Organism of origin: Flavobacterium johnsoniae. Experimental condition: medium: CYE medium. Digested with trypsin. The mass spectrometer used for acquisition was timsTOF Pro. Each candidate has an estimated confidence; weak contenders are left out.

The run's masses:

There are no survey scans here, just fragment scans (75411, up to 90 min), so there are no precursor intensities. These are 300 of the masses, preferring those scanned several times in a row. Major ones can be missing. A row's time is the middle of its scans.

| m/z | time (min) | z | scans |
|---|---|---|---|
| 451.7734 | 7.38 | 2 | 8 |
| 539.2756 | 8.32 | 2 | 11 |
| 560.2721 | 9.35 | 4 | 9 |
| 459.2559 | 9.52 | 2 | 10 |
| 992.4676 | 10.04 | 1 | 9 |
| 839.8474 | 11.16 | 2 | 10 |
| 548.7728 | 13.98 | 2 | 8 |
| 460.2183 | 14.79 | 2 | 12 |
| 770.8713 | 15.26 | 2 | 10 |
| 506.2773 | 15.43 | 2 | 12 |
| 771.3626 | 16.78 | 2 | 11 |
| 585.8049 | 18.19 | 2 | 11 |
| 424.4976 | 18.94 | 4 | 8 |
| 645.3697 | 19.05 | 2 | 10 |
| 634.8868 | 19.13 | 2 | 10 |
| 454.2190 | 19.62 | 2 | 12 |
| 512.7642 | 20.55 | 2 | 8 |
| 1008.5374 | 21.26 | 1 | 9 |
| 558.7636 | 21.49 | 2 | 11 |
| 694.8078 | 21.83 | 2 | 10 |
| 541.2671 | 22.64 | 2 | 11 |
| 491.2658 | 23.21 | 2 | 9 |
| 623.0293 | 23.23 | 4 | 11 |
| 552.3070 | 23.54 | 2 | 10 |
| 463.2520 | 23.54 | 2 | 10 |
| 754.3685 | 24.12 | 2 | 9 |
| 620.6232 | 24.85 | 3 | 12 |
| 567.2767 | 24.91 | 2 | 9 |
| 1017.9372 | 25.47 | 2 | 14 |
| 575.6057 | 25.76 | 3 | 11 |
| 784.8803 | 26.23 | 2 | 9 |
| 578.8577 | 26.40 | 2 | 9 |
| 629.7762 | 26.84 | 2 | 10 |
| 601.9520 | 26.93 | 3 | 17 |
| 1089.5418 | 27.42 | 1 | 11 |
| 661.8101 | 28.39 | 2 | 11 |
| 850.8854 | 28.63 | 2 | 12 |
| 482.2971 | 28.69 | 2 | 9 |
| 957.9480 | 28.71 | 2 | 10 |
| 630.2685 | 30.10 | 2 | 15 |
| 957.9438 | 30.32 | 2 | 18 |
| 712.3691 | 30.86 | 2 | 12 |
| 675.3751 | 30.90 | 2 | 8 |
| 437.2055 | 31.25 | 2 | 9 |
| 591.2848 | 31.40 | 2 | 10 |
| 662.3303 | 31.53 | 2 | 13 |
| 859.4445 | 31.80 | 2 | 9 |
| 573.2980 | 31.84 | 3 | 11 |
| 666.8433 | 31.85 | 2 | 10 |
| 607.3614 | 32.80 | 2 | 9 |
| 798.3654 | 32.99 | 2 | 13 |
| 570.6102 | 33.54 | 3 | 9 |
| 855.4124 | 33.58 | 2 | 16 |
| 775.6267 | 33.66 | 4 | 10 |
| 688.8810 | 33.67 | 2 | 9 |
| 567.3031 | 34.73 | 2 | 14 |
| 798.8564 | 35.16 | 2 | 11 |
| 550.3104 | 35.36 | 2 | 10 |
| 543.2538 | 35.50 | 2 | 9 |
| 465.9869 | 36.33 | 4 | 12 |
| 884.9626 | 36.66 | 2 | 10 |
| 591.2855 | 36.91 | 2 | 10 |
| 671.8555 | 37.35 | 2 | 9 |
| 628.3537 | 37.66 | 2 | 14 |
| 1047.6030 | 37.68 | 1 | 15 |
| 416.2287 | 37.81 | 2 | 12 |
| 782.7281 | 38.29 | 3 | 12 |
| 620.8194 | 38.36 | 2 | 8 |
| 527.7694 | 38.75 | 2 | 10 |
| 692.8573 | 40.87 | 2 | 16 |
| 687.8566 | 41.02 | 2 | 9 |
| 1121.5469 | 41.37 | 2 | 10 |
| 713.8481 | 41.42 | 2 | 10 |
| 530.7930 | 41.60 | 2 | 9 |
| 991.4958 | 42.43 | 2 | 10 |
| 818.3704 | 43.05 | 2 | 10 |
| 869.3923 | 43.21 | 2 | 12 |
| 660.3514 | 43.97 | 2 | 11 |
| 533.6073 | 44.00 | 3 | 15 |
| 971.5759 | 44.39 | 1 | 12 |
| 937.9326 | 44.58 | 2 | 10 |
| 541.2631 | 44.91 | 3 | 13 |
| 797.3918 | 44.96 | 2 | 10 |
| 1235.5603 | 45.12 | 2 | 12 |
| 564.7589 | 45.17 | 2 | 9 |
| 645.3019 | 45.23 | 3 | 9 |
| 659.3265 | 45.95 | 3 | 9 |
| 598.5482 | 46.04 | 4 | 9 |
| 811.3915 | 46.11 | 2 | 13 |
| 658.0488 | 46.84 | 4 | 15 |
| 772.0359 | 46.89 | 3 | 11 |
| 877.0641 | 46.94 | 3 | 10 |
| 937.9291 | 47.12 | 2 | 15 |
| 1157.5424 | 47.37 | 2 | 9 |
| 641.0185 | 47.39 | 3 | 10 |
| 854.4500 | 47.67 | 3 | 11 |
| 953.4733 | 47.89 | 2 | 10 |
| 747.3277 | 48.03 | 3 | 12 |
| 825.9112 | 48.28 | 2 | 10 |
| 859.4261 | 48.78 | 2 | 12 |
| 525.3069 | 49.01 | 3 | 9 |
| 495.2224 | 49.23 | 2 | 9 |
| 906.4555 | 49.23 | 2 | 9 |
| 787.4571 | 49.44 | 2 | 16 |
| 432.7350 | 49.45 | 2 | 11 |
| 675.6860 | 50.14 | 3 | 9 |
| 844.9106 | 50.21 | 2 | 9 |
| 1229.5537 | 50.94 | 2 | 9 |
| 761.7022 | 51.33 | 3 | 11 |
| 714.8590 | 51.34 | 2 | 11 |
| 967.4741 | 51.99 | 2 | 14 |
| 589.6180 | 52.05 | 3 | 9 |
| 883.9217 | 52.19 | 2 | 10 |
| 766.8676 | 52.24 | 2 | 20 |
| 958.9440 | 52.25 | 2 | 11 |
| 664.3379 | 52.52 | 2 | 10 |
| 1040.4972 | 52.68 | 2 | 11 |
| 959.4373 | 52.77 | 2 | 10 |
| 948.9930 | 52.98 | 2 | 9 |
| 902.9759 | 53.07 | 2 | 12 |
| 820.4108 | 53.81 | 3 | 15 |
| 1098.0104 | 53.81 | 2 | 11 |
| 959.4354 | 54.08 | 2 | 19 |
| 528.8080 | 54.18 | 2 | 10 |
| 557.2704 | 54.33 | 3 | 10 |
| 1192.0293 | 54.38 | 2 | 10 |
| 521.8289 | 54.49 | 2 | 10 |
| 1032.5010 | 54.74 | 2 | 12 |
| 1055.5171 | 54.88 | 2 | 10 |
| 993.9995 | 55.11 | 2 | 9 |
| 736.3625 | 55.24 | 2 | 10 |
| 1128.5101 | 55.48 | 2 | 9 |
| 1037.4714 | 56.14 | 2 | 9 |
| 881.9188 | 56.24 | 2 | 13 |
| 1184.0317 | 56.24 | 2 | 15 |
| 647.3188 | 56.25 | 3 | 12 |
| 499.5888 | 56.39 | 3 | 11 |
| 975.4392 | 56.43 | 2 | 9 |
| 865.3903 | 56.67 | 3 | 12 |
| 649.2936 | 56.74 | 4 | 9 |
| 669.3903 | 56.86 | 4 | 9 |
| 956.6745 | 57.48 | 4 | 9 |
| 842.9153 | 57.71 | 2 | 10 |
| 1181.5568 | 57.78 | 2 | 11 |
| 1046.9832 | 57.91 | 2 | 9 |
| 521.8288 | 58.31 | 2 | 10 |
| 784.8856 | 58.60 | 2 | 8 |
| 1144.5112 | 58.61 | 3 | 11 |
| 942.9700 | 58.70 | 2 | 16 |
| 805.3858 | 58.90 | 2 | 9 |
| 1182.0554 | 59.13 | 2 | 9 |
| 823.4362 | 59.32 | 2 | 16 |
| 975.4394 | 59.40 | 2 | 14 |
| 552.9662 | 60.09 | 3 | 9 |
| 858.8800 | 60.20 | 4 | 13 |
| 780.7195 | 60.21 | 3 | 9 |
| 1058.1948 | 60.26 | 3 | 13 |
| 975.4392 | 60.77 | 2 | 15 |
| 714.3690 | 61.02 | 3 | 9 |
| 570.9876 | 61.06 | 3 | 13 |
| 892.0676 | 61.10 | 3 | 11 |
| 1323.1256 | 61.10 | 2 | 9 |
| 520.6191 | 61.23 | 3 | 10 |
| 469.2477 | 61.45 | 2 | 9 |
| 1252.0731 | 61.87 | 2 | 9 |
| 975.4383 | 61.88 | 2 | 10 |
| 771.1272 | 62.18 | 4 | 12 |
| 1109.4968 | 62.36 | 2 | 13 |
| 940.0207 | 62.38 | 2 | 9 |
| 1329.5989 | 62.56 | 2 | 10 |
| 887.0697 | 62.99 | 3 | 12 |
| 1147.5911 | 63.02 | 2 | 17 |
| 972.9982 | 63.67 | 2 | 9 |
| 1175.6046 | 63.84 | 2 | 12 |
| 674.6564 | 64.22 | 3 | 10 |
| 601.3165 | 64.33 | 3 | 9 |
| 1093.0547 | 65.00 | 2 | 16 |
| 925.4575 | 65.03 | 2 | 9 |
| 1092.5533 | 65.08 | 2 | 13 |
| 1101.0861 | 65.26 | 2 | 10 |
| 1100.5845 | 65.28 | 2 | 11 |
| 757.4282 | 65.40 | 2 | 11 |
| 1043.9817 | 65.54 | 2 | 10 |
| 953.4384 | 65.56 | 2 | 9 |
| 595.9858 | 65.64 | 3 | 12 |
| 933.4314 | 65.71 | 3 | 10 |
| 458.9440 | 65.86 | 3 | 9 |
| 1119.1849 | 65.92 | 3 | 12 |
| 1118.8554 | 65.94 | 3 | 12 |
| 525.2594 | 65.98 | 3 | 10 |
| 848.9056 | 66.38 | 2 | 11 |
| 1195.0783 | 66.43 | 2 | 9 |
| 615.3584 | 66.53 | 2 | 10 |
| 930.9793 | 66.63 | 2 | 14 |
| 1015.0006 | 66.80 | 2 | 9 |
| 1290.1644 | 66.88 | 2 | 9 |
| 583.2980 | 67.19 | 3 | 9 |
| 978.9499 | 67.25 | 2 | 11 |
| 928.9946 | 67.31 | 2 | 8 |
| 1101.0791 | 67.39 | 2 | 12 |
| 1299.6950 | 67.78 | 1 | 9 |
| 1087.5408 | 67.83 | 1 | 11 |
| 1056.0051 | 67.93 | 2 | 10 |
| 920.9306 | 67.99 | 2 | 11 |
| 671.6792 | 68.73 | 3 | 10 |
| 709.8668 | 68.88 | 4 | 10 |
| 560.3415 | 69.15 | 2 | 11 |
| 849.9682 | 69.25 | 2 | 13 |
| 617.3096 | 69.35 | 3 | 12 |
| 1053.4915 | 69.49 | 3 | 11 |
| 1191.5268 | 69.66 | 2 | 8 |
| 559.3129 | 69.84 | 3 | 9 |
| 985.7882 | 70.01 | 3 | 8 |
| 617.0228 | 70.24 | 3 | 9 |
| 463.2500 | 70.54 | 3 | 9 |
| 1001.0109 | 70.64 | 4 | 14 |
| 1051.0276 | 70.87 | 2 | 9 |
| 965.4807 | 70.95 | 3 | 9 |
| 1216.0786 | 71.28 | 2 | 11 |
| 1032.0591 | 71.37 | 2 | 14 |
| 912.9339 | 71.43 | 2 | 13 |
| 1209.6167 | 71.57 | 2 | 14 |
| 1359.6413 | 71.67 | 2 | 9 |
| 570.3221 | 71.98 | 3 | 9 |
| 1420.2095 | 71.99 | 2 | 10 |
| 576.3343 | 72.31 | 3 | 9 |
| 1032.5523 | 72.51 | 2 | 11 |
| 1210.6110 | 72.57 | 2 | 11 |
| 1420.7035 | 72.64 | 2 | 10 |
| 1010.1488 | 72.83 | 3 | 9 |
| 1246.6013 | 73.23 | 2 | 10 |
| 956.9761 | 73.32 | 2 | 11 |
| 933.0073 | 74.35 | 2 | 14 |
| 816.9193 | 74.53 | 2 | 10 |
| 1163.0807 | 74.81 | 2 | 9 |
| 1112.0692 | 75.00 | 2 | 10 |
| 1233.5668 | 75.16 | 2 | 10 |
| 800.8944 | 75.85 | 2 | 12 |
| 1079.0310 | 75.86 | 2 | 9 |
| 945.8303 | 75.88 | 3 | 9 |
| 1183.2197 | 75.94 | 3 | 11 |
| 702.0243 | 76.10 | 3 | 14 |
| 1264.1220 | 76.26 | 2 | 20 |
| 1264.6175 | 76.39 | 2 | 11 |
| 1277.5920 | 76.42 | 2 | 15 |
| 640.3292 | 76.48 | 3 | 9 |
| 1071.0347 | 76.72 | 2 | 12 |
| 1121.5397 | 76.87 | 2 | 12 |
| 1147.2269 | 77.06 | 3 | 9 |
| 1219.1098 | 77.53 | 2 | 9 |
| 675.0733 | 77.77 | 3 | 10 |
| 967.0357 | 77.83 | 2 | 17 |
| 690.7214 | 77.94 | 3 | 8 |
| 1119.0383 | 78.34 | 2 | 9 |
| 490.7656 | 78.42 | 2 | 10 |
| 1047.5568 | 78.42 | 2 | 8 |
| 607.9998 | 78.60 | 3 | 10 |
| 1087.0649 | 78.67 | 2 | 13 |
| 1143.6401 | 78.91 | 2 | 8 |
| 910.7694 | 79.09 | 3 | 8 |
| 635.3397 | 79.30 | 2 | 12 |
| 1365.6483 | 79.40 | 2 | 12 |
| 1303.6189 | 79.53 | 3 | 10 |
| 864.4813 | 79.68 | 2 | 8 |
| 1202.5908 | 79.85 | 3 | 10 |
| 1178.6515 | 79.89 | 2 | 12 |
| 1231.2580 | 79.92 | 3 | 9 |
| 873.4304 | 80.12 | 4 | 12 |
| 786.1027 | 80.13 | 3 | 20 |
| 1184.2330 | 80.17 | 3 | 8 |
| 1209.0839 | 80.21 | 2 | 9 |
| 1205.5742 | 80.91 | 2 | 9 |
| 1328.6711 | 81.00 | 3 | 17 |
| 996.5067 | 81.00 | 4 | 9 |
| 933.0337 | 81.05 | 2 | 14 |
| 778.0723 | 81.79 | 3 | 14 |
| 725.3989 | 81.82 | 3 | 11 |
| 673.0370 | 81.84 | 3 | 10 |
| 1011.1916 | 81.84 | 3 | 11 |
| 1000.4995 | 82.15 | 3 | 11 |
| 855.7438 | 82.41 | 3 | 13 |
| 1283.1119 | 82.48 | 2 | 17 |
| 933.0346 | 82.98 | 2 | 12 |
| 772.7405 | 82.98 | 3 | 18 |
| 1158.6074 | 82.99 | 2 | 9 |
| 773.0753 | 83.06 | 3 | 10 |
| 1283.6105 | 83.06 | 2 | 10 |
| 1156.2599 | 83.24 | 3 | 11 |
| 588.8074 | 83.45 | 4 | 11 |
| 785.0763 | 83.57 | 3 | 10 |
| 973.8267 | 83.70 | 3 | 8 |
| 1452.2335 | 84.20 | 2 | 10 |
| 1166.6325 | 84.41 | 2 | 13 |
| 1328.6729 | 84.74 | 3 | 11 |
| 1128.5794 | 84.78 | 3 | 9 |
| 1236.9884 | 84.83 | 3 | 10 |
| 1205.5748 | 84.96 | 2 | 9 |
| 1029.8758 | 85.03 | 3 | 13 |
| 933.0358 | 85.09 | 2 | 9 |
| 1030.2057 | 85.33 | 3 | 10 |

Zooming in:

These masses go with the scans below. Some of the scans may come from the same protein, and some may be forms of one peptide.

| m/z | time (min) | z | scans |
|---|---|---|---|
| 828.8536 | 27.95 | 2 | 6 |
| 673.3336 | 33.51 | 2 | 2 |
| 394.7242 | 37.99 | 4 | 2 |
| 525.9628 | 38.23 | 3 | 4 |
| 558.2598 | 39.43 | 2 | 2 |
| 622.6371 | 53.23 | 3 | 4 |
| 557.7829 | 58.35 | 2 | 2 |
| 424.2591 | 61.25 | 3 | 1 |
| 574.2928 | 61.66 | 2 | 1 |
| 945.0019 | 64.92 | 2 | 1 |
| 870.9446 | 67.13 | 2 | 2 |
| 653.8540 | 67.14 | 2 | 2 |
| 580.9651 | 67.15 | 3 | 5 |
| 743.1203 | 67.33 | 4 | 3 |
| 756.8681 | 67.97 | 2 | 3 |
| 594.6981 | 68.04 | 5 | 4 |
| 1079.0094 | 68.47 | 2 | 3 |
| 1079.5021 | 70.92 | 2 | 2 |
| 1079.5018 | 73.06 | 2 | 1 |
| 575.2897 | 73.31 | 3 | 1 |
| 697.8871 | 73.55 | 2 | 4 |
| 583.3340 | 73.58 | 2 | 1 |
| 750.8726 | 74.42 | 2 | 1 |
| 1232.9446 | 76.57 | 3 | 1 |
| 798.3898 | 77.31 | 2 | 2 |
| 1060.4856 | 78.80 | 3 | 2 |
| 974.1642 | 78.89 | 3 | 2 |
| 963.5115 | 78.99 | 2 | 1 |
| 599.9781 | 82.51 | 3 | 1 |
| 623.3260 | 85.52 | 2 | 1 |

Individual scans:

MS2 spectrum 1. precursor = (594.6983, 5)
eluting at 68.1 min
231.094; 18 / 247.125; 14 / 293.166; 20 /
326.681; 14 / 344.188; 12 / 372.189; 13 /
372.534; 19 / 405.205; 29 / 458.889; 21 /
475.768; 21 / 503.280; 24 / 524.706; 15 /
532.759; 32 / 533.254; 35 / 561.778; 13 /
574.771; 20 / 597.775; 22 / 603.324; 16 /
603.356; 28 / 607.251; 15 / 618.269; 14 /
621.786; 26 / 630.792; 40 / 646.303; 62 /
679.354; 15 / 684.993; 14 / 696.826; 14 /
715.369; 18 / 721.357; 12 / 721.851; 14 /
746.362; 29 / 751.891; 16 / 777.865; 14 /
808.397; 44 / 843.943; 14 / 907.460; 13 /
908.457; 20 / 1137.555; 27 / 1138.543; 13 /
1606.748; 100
Peptide: SIHNGGIEVTEIIDVTPMPHN(deam)GC(cam)RPPK, toss-up, 40%
Protein: Small ribosomal subunit protein uS11 (rpsK, A5FN17), if the peptide is right
Assigned peaks:
m/z 597.775: y10^2+
m/z 646.303: y11^2+
m/z 679.354: b7
m/z 696.826: y12^2+
m/z 721.357: y19^3+
m/z 746.362: y13^2+
m/z 808.397: b8
m/z 907.460: b9
m/z 908.457: y16-NH3^2+
m/z 1137.555: b11
m/z 1606.748: y14

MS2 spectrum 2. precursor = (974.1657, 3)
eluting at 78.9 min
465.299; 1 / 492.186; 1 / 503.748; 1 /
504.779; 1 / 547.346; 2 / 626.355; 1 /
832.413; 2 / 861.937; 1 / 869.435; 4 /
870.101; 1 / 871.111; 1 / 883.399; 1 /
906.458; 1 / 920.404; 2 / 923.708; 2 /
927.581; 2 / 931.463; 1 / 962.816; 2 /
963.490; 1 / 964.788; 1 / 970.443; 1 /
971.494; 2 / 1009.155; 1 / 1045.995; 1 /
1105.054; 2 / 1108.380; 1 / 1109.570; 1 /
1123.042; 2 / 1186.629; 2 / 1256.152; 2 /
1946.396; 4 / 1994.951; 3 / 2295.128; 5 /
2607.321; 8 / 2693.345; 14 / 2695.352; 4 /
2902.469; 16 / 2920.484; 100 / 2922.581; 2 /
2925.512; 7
Peptide: INSPTLSNAENIIDKSNYFSAFAYLK, toss-up, 60%
Protein: NTE family protein (SAMN05444388_10988, A0A1M5S1J3), if the peptide is right
Assigned peaks:
m/z 626.355: b6
m/z 906.458: b17^2+
m/z 1105.054: b20^2+
m/z 1109.570: y9
m/z 2295.128: y20
m/z 2693.345: y24
m/z 2920.484: precursor

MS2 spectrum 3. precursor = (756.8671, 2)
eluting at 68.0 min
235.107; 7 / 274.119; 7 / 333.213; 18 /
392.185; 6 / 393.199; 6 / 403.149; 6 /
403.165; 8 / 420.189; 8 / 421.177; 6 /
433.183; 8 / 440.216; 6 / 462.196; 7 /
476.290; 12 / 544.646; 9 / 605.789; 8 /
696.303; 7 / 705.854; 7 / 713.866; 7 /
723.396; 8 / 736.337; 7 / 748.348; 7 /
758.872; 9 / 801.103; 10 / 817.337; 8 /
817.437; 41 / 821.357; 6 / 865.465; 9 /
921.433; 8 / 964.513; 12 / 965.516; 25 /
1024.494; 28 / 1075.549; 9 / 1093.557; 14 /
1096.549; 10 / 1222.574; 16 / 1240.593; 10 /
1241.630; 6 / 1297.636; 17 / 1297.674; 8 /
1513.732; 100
Peptide: SQGFEFDLNAAVSK, very likely, 90%
Protein: TonB-dependent siderophore receptor (Fjoh_2282, A5FHK9)
Assigned peaks:
m/z 333.213: y3
m/z 403.165: b4-NH3
m/z 420.189: b4
m/z 696.303: b6
m/z 748.348: precursor-NH3^2+
m/z 817.437: y8
m/z 964.513: y9
m/z 1075.549: y10-H2O
m/z 1093.557: y10
m/z 1297.636: y12

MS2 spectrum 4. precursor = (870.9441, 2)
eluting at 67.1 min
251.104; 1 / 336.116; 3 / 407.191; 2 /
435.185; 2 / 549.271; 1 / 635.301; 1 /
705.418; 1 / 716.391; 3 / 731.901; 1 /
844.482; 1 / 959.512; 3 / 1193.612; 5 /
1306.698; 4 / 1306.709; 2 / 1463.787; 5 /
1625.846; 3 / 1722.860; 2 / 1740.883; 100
Peptide: DYGVISFDKGEEIIR, near certain, 99%
Protein: NTE family protein (SAMN05444388_10988, A0A1M5S1J3)
Assigned peaks:
m/z 251.104: a2
m/z 336.116: b3
m/z 407.191: a4
m/z 435.185: b4
m/z 635.301: b6
m/z 716.391: y6
m/z 731.901: y13^2+
m/z 844.482: y7
m/z 959.512: y8
m/z 1193.612: y10
m/z 1306.698: y11
m/z 1625.846: y14
m/z 1740.883: precursor

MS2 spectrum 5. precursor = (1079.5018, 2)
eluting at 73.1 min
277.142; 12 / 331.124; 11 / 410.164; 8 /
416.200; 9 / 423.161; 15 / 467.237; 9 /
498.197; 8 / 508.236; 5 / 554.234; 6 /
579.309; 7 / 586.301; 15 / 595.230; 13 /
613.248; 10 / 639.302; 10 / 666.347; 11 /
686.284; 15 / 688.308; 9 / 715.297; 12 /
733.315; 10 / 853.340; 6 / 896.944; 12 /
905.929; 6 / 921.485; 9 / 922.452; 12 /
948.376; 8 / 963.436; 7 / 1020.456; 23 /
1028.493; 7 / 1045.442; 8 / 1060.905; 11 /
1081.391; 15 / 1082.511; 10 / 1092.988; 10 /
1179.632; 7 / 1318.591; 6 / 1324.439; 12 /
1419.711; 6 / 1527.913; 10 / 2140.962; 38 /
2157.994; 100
Peptide: no confident match

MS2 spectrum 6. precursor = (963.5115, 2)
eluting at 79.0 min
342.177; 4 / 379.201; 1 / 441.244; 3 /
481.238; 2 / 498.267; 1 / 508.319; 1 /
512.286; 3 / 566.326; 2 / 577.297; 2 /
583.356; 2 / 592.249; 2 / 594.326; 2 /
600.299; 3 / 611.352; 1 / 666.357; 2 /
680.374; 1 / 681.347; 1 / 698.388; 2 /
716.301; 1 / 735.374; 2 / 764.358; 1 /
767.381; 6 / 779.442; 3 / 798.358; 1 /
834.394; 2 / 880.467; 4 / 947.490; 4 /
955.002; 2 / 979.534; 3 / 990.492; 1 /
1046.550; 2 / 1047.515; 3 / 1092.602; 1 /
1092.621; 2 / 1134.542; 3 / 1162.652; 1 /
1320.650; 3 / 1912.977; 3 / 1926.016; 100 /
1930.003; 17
Peptide: KNDELYAIVLPFSNFR, very likely, 90%
Protein: NTE family protein (SAMN05444388_10988, A0A1M5S1J3)
Assigned peaks:
m/z 600.299: b5
m/z 767.381: y6
m/z 834.394: b7
m/z 880.467: y7
m/z 947.490: b8
m/z 955.002: precursor-NH3^2+
m/z 979.534: y8
m/z 1046.550: b9
m/z 1092.621: y9
m/z 1926.016: precursor

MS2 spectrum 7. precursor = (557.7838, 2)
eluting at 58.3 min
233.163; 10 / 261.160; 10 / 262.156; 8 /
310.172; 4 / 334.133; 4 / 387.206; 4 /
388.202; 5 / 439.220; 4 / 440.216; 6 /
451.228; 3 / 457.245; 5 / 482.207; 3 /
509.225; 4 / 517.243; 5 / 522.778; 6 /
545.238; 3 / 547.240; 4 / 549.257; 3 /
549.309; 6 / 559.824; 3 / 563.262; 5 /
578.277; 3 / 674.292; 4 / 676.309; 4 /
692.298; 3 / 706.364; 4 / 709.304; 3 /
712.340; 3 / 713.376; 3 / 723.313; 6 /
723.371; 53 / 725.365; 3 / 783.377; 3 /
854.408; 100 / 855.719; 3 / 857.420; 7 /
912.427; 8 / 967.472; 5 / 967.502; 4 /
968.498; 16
Peptide: FLMGGGLEYK, near certain, 99%
Protein: NTE family protein (SAMN05444388_10988, A0A1M5S1J3)
Assigned peaks:
m/z 233.163: a2
m/z 261.160: b2
m/z 310.172: y2
m/z 439.220: y3
m/z 563.262: b6
m/z 723.371: y7
m/z 854.408: y8
m/z 967.502: y9

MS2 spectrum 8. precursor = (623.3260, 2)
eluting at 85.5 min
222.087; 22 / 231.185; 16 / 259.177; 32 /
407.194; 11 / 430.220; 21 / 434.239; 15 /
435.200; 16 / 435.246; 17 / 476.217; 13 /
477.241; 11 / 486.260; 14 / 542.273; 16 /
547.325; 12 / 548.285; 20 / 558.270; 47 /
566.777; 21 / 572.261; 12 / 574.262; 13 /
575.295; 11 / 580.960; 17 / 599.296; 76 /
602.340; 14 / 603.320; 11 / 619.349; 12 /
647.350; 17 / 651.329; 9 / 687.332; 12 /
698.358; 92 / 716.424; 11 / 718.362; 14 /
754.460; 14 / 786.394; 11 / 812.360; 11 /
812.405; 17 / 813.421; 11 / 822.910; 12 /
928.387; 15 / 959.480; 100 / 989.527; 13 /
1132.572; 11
Peptide: SMITKHNWTK, very likely, 90%
Protein: a variant or close relative of Biotin synthase (bioB, A5FLT1)
Assigned peaks:
m/z 434.239: y3
m/z 548.285: y4
m/z 698.358: b6
m/z 812.405: b7
m/z 813.421: y6

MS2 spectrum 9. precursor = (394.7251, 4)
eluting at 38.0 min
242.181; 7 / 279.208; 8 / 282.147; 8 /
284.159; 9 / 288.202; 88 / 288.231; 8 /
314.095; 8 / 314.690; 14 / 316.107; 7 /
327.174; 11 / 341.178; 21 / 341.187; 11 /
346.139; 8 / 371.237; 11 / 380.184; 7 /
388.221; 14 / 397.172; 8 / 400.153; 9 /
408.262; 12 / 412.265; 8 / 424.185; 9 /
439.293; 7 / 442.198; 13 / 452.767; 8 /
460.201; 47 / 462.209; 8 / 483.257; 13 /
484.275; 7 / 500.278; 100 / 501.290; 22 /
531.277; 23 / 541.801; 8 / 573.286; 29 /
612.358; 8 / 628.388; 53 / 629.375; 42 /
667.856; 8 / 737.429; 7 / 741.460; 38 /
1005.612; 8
Peptide: IKDTDVYIKPDIR, near certain, 99%
Protein: NTE family protein (SAMN05444388_10988, A0A1M5S1J3)
Assigned peaks:
m/z 242.181: b2
m/z 288.202: y2
m/z 314.690: y5^2+
m/z 371.237: y6^2+
m/z 452.767: y7^2+
m/z 460.201: int. KDTD
m/z 483.257: y4-NH3
m/z 500.278: y4
m/z 573.286: b5
m/z 628.388: y5
m/z 667.856: y11^2+
m/z 741.460: y6

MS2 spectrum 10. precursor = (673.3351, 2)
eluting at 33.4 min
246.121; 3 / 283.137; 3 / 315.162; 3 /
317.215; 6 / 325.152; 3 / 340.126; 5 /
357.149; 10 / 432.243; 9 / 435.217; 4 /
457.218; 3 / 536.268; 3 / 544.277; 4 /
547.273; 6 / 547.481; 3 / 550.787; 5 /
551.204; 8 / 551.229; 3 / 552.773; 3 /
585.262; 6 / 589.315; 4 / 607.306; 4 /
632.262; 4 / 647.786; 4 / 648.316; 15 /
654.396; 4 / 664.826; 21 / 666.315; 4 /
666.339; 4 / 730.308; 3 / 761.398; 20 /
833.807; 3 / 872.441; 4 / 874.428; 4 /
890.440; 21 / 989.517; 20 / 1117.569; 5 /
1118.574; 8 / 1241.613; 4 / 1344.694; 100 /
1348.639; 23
Peptide: none found

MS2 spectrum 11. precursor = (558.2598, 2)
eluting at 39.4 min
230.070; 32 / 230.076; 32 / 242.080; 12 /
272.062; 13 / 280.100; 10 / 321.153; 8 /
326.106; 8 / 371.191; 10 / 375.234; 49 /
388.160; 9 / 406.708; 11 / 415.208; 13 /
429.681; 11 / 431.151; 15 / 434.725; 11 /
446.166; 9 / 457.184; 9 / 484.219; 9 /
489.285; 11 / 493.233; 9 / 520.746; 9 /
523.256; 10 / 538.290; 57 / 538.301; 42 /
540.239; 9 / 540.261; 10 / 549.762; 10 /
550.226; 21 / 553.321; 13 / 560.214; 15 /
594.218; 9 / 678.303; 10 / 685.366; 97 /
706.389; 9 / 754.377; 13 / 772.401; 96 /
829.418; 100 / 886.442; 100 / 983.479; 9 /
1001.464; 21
Peptide: GGDGGSFYSLR, near certain, 99%
Protein: TonB-dependent siderophore receptor (Fjoh_2282, A5FHK9)
Assigned peaks:
m/z 230.076: b3
m/z 326.106: b5-H2O
m/z 375.234: y3
m/z 415.208: y7^2+
m/z 431.151: b6
m/z 434.725: y8-H2O^2+
m/z 520.746: y10-H2O^2+
m/z 538.301: y4
m/z 560.214: b7-H2O
m/z 685.366: y5
m/z 754.377: y6-H2O
m/z 772.401: y6
m/z 829.418: y7
m/z 886.442: y8
m/z 1001.464: y9

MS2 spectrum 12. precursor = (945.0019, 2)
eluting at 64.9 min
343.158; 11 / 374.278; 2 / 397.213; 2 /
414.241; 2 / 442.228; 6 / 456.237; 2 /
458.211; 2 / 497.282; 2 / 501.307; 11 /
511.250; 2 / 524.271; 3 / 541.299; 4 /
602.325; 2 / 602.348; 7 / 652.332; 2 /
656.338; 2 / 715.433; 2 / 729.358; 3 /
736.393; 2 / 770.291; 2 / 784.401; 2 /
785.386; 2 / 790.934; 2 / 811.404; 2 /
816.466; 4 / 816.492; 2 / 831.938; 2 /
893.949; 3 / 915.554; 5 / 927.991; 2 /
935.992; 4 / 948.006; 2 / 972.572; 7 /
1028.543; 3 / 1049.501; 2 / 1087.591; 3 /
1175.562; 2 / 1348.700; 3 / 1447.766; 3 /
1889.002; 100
Peptide: LNDVVNFDGVTLTPEKK, near certain, 99%
Protein: Ribosomal large subunit pseudouridine synthase B (SAMN05444388_101561, A0A1M5GUI8)
Assigned peaks:
m/z 343.158: b3
m/z 442.228: b4
m/z 501.307: y4
m/z 524.271: b5-NH3
m/z 541.299: b5
m/z 602.348: y5
m/z 715.433: y6
m/z 784.401: b7-H2O
m/z 785.386: b7-NH3
m/z 816.492: y7
m/z 915.554: y8
m/z 935.992: precursor-H2O^2+
m/z 972.572: y9
m/z 1087.591: y10
m/z 1348.700: y12
m/z 1447.766: y13
m/z 1889.002: precursor

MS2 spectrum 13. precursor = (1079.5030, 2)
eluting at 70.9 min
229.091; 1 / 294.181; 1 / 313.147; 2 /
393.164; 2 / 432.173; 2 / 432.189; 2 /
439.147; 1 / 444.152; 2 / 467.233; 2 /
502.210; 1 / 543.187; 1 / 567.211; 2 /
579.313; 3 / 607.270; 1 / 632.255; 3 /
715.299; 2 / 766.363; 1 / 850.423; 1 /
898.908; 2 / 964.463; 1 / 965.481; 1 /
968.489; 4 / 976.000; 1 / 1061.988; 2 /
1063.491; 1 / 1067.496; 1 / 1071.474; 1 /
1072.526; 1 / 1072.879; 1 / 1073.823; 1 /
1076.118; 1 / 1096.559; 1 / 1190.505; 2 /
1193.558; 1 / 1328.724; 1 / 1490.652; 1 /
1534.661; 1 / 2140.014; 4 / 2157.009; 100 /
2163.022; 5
Peptide: EN(deam)SQTATTDIQQNFIGDFK, toss-up, 45%; ENSQ(deam)TATTDIQQNFIGDFK, long shot, 25%
The fragments leave the site open.
Protein: TonB-dependent siderophore receptor (Fjoh_2282, A5FHK9), if the peptide is right
Assigned peaks (top candidate):
m/z 294.181: y2
m/z 579.313: y5
m/z 632.255: b6
m/z 715.299: b7-H2O
m/z 968.489: y8
m/z 1096.559: y9
m/z 1190.505: b11

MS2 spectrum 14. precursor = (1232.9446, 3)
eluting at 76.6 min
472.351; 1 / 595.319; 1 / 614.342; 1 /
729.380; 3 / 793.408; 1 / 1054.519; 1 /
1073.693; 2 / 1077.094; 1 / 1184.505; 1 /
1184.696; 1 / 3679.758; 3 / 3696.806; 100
Peptide: TGINNLNATQNFSTISYC(cam)LEPDGQKDDLDLVLK, toss-up, 60%
Protein: a variant or close relative of NTE family protein (SAMN05444388_10988, A0A1M5S1J3), if the peptide is right
Assigned peaks:
m/z 472.351: y4
m/z 595.319: b6-H2O
m/z 1054.519: y18^2+
m/z 3696.806: precursor

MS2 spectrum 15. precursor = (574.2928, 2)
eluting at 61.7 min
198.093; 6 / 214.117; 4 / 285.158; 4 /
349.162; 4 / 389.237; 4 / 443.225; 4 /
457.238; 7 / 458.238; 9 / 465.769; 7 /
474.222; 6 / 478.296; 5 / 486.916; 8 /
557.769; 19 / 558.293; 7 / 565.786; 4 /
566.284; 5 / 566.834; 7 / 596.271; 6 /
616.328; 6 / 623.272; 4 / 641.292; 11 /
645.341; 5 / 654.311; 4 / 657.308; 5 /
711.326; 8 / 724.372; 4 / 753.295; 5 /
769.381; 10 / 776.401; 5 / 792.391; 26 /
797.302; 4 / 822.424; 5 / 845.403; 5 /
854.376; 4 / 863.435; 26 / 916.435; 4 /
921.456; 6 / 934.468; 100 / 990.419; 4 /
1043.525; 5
Peptide: NVAASFTYKF, near certain, 99%
Protein: TonB-dependent siderophore receptor (Fjoh_2282, A5FHK9)
Assigned peaks:
m/z 214.117: b2
m/z 285.158: b3
m/z 443.225: b5
m/z 457.238: y3
m/z 558.293: y4
m/z 565.786: precursor-NH3^2+
m/z 566.284: precursor-NH3^2+ M+1
m/z 792.391: y6
m/z 845.403: y7-H2O
m/z 863.435: y7
m/z 934.468: y8

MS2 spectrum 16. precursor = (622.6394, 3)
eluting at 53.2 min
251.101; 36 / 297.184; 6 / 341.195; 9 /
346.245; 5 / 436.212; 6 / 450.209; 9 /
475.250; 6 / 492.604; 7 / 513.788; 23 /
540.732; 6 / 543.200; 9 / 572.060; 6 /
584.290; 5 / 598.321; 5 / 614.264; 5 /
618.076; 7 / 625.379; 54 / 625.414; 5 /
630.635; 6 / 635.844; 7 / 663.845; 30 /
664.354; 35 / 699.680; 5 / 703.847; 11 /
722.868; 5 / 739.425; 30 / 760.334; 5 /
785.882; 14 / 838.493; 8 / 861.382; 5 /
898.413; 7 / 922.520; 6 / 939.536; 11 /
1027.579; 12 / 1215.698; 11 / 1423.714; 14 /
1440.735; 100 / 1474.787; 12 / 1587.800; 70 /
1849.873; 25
Peptide: DYFNGGWSTVNPQKPR, near certain, 99%
Protein: TonB-dependent siderophore receptor (Fjoh_2282, A5FHK9)
Assigned peaks:
m/z 251.101: a2
m/z 513.788: y9^2+
m/z 584.290: y15^3+
m/z 598.321: y10-NH3^2+
m/z 625.379: y5
m/z 663.845: y12^2+
m/z 739.425: y6
m/z 785.882: y14-NH3^2+
m/z 838.493: y7
m/z 922.520: y8-NH3
m/z 939.536: y8
m/z 1423.714: y13-NH3
m/z 1440.735: y13
m/z 1587.800: y14

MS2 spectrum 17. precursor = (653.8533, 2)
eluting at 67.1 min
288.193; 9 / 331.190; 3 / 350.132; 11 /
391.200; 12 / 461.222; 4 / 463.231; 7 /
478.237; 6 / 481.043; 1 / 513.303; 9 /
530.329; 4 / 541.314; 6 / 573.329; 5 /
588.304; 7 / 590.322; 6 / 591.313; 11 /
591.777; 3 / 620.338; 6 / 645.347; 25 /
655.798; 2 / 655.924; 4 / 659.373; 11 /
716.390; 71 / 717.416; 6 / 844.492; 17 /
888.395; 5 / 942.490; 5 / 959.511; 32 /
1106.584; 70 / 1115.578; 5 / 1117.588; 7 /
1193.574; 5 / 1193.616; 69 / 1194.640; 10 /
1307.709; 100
Relative to scan 4, the neutral mass is about 434.18 Da lighter. Shared peaks include scan 4's y6, y7, y8 and y10.
Peptide: ISFDKGEEIIR, near certain, 99%
Protein: NTE family protein (SAMN05444388_10988, A0A1M5S1J3)
Assigned peaks:
m/z 350.132: int. SFD
m/z 391.200: int. FDK
m/z 513.303: y4-NH3
m/z 530.329: y4
m/z 588.304: y10-H2O^2+
m/z 591.313: b5
m/z 645.347: precursor-NH3^2+
m/z 659.373: y5
m/z 716.390: y6
m/z 844.492: y7
m/z 942.490: y8-NH3
m/z 959.511: y8
m/z 1106.584: y9
m/z 1193.616: y10

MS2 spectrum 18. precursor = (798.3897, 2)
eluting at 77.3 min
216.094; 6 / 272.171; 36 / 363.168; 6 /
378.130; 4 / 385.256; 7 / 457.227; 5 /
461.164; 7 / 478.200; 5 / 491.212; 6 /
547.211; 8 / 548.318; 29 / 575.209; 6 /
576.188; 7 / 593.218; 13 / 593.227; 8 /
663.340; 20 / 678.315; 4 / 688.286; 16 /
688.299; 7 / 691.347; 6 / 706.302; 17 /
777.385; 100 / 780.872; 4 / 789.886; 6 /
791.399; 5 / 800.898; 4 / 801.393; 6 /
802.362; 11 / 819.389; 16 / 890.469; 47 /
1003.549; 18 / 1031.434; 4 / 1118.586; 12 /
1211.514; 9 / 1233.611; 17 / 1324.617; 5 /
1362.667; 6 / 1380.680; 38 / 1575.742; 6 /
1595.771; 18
Peptide: TNFDDLINDYIPR, near certain, 99%
Protein: NTE family protein (SAMN05444388_10988, A0A1M5S1J3)
Assigned peaks:
m/z 216.094: b2
m/z 272.171: y2
m/z 363.168: b3
m/z 378.130: int. FDD
m/z 385.256: y3
m/z 457.227: int. DDLI
m/z 461.164: b4-NH3
m/z 478.200: b4
m/z 491.212: int. FDDL
m/z 548.318: y4
m/z 575.209: b5-H2O
m/z 576.188: b5-NH3
m/z 593.218: b5
m/z 663.340: y5
m/z 688.299: b6-H2O
m/z 706.302: b6
m/z 777.385: y6
m/z 789.886: precursor-NH3^2+
m/z 802.362: b7-NH3
m/z 819.389: b7
m/z 890.469: y7
m/z 1003.549: y8
m/z 1031.434: b9-NH3
m/z 1118.586: y9
m/z 1211.514: b10
m/z 1233.611: y10
m/z 1324.617: b11
m/z 1362.667: y11-H2O
m/z 1380.680: y11
m/z 1595.771: precursor

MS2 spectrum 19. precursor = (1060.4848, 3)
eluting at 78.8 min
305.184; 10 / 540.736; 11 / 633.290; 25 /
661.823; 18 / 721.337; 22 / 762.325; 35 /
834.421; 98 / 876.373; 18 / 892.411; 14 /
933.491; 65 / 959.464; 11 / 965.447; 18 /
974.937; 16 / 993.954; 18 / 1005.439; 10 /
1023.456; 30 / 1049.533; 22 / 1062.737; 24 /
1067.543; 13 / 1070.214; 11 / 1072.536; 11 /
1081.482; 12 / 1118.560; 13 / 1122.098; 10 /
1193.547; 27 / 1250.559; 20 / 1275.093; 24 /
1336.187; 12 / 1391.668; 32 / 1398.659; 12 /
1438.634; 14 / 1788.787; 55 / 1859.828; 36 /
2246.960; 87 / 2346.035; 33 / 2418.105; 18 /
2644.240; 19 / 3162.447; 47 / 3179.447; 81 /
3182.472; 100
Peptide: FDEGALENFGLGFGGNYASDNAVLDSDVTGK, very likely, 90%
Protein: TonB-dependent siderophore receptor (Fjoh_2282, A5FHK9)
Assigned peaks:
m/z 305.184: y3
m/z 633.290: b6
m/z 721.337: y7
m/z 762.325: b7
m/z 834.421: y8
m/z 876.373: b8
m/z 933.491: y9
m/z 965.447: y19^2+
m/z 993.954: y20^2+
m/z 1005.439: b9-H2O
m/z 1118.560: y11
m/z 1193.547: b11
m/z 1250.559: b12
m/z 1391.668: y14
m/z 1788.787: b17
m/z 1859.828: b18
m/z 2246.960: b22
m/z 2346.035: b23
m/z 2418.105: y24
m/z 3179.447: precursor

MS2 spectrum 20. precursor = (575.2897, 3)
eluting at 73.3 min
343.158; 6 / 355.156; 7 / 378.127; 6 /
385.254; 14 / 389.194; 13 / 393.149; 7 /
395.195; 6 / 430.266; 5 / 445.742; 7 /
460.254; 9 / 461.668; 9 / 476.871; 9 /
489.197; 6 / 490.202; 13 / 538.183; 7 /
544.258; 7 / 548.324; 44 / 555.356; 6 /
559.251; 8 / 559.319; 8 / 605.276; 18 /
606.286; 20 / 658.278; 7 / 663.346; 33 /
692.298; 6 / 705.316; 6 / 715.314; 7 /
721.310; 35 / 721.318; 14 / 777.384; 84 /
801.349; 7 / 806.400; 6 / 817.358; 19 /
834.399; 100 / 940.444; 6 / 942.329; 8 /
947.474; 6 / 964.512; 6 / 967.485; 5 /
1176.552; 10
Compared with scan 18, the neutral mass is about 128.08 Da heavier. The peaks in common include that scan's y3, y4, y5 and y6. Shifted by that mass: scan 18's b4 to 606.286 (b5 here), b5 to 721.318 (b6 here), b6 to 834.399 (b7 here), b7 to 947.474 (b8 here).
Peptide: KTNFDDLINDYIPR, near certain, 99%
Protein: NTE family protein (SAMN05444388_10988, A0A1M5S1J3)
Assigned peaks:
m/z 378.127: int. FDD
m/z 385.254: y3
m/z 389.194: y6^2+
m/z 445.742: y7^2+
m/z 548.324: y4
m/z 606.286: b5
m/z 663.346: y5
m/z 721.318: b6
m/z 777.384: y6
m/z 806.400: a7
m/z 817.358: b7-NH3
m/z 834.399: b7
m/z 947.474: b8
m/z 1176.552: b10

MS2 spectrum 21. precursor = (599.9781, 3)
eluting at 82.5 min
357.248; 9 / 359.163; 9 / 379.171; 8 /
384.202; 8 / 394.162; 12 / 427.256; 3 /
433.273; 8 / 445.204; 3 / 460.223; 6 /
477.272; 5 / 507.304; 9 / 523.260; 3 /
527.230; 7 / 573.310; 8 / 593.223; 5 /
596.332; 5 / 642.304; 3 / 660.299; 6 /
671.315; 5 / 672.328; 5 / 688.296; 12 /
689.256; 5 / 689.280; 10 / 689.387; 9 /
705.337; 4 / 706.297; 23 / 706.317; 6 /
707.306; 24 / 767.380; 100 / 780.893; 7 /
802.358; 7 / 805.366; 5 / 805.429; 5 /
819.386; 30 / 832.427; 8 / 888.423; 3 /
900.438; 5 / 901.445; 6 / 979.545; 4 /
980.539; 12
Compared with scan 6, the neutral mass is about 128.10 Da lighter. Shared peaks include scan 6's y6 and y8. Moved by the same mass: scan 6's b7 to 706.297 (b6 here), b8 to 819.386 (b7 here).
Peptide: NDELYAIVLPFSNFR, very likely, 90%
Protein: NTE family protein (SAMN05444388_10988, A0A1M5S1J3)
Assigned peaks:
m/z 384.202: y6^2+
m/z 523.260: y4
m/z 688.296: b6-H2O
m/z 689.280: b6-NH3
m/z 706.297: b6
m/z 767.380: y6
m/z 802.358: b7-NH3
m/z 819.386: b7
m/z 900.438: b8-H2O
m/z 901.445: b8-NH3
m/z 979.545: y8

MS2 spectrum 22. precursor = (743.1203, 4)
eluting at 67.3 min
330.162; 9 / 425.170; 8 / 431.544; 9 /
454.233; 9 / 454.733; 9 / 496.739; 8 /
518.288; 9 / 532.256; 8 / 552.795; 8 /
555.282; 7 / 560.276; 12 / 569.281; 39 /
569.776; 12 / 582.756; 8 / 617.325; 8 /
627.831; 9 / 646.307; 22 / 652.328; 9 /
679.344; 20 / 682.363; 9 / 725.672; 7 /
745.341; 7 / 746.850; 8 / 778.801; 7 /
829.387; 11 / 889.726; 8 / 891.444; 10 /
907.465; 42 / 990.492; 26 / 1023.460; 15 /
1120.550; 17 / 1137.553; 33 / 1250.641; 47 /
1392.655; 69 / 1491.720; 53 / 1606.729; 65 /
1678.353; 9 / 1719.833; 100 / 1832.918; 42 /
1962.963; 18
Peptide: SIHNGGIEVTEIIDVTPMPHN(deam)GC(cam)RPPK, toss-up, 40%
Protein: Small ribosomal subunit protein uS11 (rpsK, A5FN17), if the peptide is right
Assigned peaks:
m/z 454.233: b9^2+
m/z 454.733: b9^2+ M+1
m/z 532.256: y9^2+
m/z 560.276: b11-H2O^2+
m/z 569.281: b11^2+
m/z 646.307: y11^2+
m/z 679.344: b7
m/z 682.363: b13^2+
m/z 907.465: b9
m/z 990.492: b10-H2O
m/z 1137.553: b11
m/z 1250.641: b12
m/z 1392.655: y12
m/z 1491.720: y13
m/z 1606.729: y14
m/z 1719.833: y15
m/z 1832.918: y16

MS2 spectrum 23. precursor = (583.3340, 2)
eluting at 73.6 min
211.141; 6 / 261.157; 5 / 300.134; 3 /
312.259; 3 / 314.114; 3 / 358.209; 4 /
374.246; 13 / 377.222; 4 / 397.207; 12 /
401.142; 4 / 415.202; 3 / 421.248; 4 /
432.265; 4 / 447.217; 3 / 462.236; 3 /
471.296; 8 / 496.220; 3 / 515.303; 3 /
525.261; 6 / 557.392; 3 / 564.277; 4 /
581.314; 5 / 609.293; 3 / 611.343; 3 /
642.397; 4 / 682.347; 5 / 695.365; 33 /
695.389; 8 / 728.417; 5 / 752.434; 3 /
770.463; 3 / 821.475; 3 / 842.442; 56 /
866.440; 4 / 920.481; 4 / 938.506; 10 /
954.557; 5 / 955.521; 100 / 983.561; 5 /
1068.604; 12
Peptide: PILFLGQYSK, near certain, 99%
Protein: TonB-dependent siderophore receptor (Fjoh_2282, A5FHK9)
Assigned peaks:
m/z 211.141: b2
m/z 261.157: int. LF
m/z 374.246: int. ILF
m/z 397.207: y3
m/z 462.236: int. LGQY
m/z 471.296: b4
m/z 525.261: y4
m/z 564.277: y5-H2O
m/z 695.365: y6
m/z 752.434: b7-NH3
m/z 842.442: y7
m/z 938.506: y8-NH3
m/z 955.521: y8
m/z 1068.604: y9

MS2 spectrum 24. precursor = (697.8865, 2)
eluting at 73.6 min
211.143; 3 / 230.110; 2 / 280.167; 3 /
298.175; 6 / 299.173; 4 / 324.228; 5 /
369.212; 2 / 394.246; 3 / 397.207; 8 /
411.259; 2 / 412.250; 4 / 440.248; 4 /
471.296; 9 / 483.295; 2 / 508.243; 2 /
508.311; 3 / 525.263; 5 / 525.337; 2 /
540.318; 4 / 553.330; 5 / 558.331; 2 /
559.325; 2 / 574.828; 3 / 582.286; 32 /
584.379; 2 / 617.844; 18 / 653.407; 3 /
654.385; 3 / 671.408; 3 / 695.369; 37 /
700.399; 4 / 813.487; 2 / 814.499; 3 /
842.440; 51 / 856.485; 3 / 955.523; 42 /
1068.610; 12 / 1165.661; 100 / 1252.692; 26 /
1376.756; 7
Against scan 23, this peptide measures about 229.11 Da heavier. The peaks in common include that scan's y3, y4, y6, y7, y8 and y9. Shifted by that mass: that scan's b2 to 440.248 (b5 here), b4 to 700.399 (b7 here).
Peptide: AASPILFLGQYSK, near certain, 99%
Protein: TonB-dependent siderophore receptor (Fjoh_2282, A5FHK9)
Assigned peaks:
m/z 211.143: int. PI
m/z 230.110: b3
m/z 280.167: int. SPI-H2O
m/z 298.175: int. SPI
m/z 324.228: int. PIL
m/z 369.212: int. ASPI
m/z 397.207: y3
m/z 411.259: int. SPIL
m/z 440.248: b5
m/z 471.296: int. PILF
m/z 508.243: y4-NH3
m/z 525.263: y4
m/z 525.337: a6
m/z 553.330: b6
m/z 574.828: y10-NH3^2+
m/z 582.286: y5
m/z 584.379: int. PILFL
m/z 617.844: y11-H2O^2+
m/z 695.369: y6
m/z 700.399: b7
m/z 813.487: b8
m/z 842.440: y7
m/z 955.523: y8
m/z 1068.610: y9
m/z 1165.661: y10
m/z 1252.692: y11

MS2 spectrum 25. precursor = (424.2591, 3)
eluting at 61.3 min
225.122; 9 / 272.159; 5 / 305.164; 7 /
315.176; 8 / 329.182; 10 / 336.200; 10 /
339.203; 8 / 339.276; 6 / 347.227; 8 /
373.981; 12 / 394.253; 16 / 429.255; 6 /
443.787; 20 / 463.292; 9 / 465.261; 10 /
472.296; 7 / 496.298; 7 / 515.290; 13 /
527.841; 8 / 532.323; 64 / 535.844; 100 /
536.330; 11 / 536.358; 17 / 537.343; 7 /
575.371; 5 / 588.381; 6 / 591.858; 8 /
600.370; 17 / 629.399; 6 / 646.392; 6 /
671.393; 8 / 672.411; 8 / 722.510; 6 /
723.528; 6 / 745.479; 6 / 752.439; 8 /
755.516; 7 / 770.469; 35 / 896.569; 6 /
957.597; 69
Peptide: AELAVVRPLFR, near certain, 99%
Protein: NTE family protein (SAMN05444388_10988, A0A1M5S1J3)
Assigned peaks:
m/z 305.164: y2-NH3
m/z 336.200: y5-NH3^2+
m/z 394.253: y6^2+
m/z 443.787: y7^2+
m/z 515.290: y4-NH3
m/z 532.323: y4
m/z 535.844: y9^2+
m/z 591.858: y10-NH3^2+
m/z 600.370: y10^2+
m/z 671.393: y5-NH3
m/z 770.469: y6-NH3
m/z 957.597: y8

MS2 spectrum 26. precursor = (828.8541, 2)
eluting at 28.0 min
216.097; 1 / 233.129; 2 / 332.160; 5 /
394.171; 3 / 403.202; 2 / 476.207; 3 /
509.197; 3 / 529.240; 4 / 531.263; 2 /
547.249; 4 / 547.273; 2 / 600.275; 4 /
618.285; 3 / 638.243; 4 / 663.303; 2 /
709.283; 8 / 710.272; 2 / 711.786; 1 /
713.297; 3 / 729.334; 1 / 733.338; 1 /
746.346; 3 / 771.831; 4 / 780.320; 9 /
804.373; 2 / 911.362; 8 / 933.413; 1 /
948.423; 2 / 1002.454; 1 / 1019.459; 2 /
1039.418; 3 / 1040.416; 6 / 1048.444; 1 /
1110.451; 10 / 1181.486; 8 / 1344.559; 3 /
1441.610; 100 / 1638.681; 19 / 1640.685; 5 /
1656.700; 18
Peptide: NTPYAAQMAAEDC(cam)SK, near certain, 99%
Protein: Small ribosomal subunit protein uS11 (rpsK, A5FN17)
Assigned peaks:
m/z 216.097: b2
m/z 332.160: int. PYA
m/z 394.171: y3
m/z 476.207: b4
m/z 509.197: y4
m/z 529.240: b5-H2O
m/z 547.249: b5
m/z 600.275: b6-H2O
m/z 618.285: b6
m/z 638.243: y5
m/z 709.283: y6
m/z 746.346: b7
m/z 771.831: y14^2+
m/z 780.320: y7
m/z 911.362: y8
m/z 948.423: b9
m/z 1019.459: b10
m/z 1039.418: y9
m/z 1110.451: y10
m/z 1181.486: y11
m/z 1344.559: y12
m/z 1441.610: y13
m/z 1656.700: precursor

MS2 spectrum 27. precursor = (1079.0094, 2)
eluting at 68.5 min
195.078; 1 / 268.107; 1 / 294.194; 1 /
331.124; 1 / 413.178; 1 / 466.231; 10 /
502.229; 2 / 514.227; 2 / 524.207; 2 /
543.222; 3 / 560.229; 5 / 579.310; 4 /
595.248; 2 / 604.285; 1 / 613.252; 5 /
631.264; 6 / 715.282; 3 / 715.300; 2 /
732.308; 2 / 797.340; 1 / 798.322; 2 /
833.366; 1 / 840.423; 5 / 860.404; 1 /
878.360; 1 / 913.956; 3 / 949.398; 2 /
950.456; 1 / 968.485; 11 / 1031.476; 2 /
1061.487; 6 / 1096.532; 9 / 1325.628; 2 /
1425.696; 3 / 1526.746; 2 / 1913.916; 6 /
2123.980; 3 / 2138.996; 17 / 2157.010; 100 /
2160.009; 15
Peptide: ENSQTATTDIQQNFIGDFK, near certain, 99%
Protein: TonB-dependent siderophore receptor (Fjoh_2282, A5FHK9)
Assigned peaks:
m/z 331.124: b3
m/z 466.231: y4
m/z 560.229: b5
m/z 579.310: y5
m/z 613.252: b6-H2O
m/z 631.264: b6
m/z 715.282: b7-NH3
m/z 732.308: b7
m/z 833.366: b8
m/z 840.423: y7
m/z 913.956: y16^2+
m/z 950.456: y8-H2O
m/z 968.485: y8
m/z 1061.487: b10
m/z 1096.532: y9
m/z 1425.696: y12
m/z 1526.746: y13
m/z 1913.916: y17
m/z 2157.010: precursor

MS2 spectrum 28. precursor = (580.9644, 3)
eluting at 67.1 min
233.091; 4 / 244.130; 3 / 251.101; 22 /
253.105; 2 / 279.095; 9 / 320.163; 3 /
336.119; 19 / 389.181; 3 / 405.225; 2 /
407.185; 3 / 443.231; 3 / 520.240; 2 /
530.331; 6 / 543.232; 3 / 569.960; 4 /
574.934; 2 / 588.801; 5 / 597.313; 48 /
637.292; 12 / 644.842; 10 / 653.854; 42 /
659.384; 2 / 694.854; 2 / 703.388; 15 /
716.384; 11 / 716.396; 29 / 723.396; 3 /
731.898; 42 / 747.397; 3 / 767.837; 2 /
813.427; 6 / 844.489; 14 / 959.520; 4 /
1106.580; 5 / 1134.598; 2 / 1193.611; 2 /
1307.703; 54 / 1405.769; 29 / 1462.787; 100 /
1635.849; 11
The same neutral mass as scan 4, at another charge and at about the same time. The peaks in common include scan 4's b3, y6, y7, y8, y10 and y13^2+.
Peptide: DYGVISFDKGEEIIR, near certain, 99%
Protein: NTE family protein (SAMN05444388_10988, A0A1M5S1J3)
Assigned peaks:
m/z 244.130: int. DK
m/z 251.101: a2
m/z 279.095: b2
m/z 320.163: int. YGV
m/z 336.119: b3
m/z 530.331: y4
m/z 588.801: y10-NH3^2+
m/z 597.313: y10^2+
m/z 644.842: y11-H2O^2+
m/z 653.854: y11^2+
m/z 703.388: y12^2+
m/z 716.396: y6
m/z 723.396: y13-NH3^2+
m/z 731.898: y13^2+
m/z 813.427: y14^2+
m/z 844.489: y7
m/z 959.520: y8
m/z 1106.580: y9
m/z 1193.611: y10
m/z 1405.769: y12
m/z 1462.787: y13

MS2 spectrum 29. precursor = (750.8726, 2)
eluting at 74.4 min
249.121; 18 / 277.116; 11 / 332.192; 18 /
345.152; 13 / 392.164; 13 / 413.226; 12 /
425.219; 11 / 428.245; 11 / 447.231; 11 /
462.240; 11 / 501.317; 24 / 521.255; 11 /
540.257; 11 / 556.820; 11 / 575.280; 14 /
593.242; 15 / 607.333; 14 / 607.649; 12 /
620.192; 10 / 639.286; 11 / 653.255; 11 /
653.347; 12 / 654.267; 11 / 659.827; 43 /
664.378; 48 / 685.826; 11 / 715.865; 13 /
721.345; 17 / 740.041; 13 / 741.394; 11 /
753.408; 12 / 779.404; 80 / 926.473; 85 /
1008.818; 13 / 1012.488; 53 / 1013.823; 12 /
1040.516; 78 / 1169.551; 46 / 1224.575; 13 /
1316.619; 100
Peptide: AIFENFDYNVLR, near certain, 99%
Protein: Ribosomal large subunit pseudouridine synthase B (SAMN05444388_101561, A0A1M5GUI8)
Assigned peaks:
m/z 249.121: int. FE-CO
m/z 277.116: int. FE
m/z 332.192: b3
m/z 501.317: y4
m/z 575.280: b5
m/z 664.378: y5
m/z 779.404: y6
m/z 926.473: y7
m/z 1040.516: y8
m/z 1169.551: y9
m/z 1316.619: y10

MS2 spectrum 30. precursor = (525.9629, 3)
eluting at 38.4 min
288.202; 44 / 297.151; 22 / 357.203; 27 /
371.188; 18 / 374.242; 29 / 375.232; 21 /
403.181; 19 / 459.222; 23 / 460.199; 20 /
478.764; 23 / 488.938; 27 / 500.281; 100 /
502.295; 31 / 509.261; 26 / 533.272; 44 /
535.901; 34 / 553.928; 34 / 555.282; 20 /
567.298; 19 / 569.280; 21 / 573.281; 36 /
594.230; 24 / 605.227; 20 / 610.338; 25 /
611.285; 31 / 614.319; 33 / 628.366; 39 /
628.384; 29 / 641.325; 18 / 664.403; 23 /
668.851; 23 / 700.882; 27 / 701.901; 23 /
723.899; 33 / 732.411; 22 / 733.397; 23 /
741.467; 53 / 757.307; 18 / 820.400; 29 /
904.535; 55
The same neutral mass as scan 9, at another charge and at about the same time. Recurring here: scan 9's b5, y2, y4, y5 and y6.
Peptide: IKDTDVYIKPDIR, near certain, 99%
Protein: NTE family protein (SAMN05444388_10988, A0A1M5S1J3)
Assigned peaks:
m/z 288.202: y2
m/z 460.199: int. KDTD
m/z 500.281: y4
m/z 502.295: y8^2+
m/z 555.282: b5-H2O
m/z 573.281: b5
m/z 610.338: y10^2+
m/z 628.384: y5
m/z 741.467: y6
m/z 904.535: y7

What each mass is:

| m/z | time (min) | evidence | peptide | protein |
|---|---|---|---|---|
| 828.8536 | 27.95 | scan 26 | NTPYAAQMAAEDC(cam)SK | rpsK |
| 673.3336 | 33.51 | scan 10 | unassigned | - |
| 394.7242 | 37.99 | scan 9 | IKDTDVYIKPDIR | NTE family protein (A0A1M5S1J3) |
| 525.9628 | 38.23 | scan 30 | IKDTDVYIKPDIR | NTE family protein (A0A1M5S1J3) |
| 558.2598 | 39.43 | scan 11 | GGDGGSFYSLR | TonB-dependent siderophore receptor (A5FHK9) |
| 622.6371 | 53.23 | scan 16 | DYFNGGWSTVNPQKPR | TonB-dependent siderophore receptor (A5FHK9) |
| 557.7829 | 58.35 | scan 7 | FLMGGGLEYK | NTE family protein (A0A1M5S1J3) |
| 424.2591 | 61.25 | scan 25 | AELAVVRPLFR | NTE family protein (A0A1M5S1J3) |
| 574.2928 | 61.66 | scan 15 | NVAASFTYKF | TonB-dependent siderophore receptor (A5FHK9) |
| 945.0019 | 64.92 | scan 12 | LNDVVNFDGVTLTPEKK | Ribosomal large subunit pseudouridine synthase B (A0A1M5GUI8) |
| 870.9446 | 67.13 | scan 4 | DYGVISFDKGEEIIR | NTE family protein (A0A1M5S1J3) |
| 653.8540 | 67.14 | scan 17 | ISFDKGEEIIR | NTE family protein (A0A1M5S1J3) |
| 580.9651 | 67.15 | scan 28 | DYGVISFDKGEEIIR | NTE family protein (A0A1M5S1J3) |
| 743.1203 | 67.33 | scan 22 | SIHNGGIEVTEIIDVTPMPHN(deam)GC(cam)RPPK (only a guess) | rpsK, if the peptide is right |
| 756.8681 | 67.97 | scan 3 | SQGFEFDLNAAVSK | TonB-dependent siderophore receptor (A5FHK9) |
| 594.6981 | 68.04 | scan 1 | SIHNGGIEVTEIIDVTPMPHN(deam)GC(cam)RPPK (only a guess) | rpsK, if the peptide is right |
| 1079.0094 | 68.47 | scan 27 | ENSQTATTDIQQNFIGDFK | TonB-dependent siderophore receptor (A5FHK9) |
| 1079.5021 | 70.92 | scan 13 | EN(deam)SQTATTDIQQNFIGDFK (only a guess) | TonB-dependent siderophore receptor (A5FHK9), if the peptide is right |
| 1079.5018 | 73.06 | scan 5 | unassigned | - |
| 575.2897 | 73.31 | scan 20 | KTNFDDLINDYIPR | NTE family protein (A0A1M5S1J3) |
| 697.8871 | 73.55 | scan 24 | AASPILFLGQYSK | TonB-dependent siderophore receptor (A5FHK9) |
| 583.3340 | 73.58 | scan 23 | PILFLGQYSK | TonB-dependent siderophore receptor (A5FHK9) |
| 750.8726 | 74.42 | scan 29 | AIFENFDYNVLR | Ribosomal large subunit pseudouridine synthase B (A0A1M5GUI8) |
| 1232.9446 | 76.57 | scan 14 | TGINNLNATQNFSTISYC(cam)LEPDGQKDDLDLVLK (uncertain) | a variant or close relative of NTE family protein (A0A1M5S1J3), if the peptide is right |
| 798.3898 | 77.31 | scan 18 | TNFDDLINDYIPR | NTE family protein (A0A1M5S1J3) |
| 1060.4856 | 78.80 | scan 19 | FDEGALENFGLGFGGNYASDNAVLDSDVTGK | TonB-dependent siderophore receptor (A5FHK9) |
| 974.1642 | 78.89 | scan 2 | INSPTLSNAENIIDKSNYFSAFAYLK (uncertain) | NTE family protein (A0A1M5S1J3), if the peptide is right |
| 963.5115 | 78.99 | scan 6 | KNDELYAIVLPFSNFR | NTE family protein (A0A1M5S1J3) |
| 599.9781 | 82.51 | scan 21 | NDELYAIVLPFSNFR | NTE family protein (A0A1M5S1J3) |
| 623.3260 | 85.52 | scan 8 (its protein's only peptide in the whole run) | SMITKHNWTK | a variant or close relative of bioB (rests on one peptide) |

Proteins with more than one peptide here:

- Scans 3, 11, 15, 16, 19, 23, 24 and 27: 8 peptides of TonB-dependent siderophore receptor (Fjoh_2282, A5FHK9). These scans cover residues 185-195, 337-349, 429-447, 660-673, 721-751 and 784-809 of its 809 residues. Scan 13 may belong here too.
- Scans 4, 6, 7, 9, 17, 18, 20, 21, 25, 28 and 30: 9 peptides of NTE family protein (SAMN05444388_10988, A0A1M5S1J3). These scans cover residues 113-126, 135-150, 291-318, 537-546 and 616-626 of its 760 residues. Scans 2 and 14 may belong here too.
- Scans 12 and 29: 2 peptides of Ribosomal large subunit pseudouridine synthase B (SAMN05444388_101561, A0A1M5GUI8). These scans cover residues 112-128 and 258-269 of its 302 residues.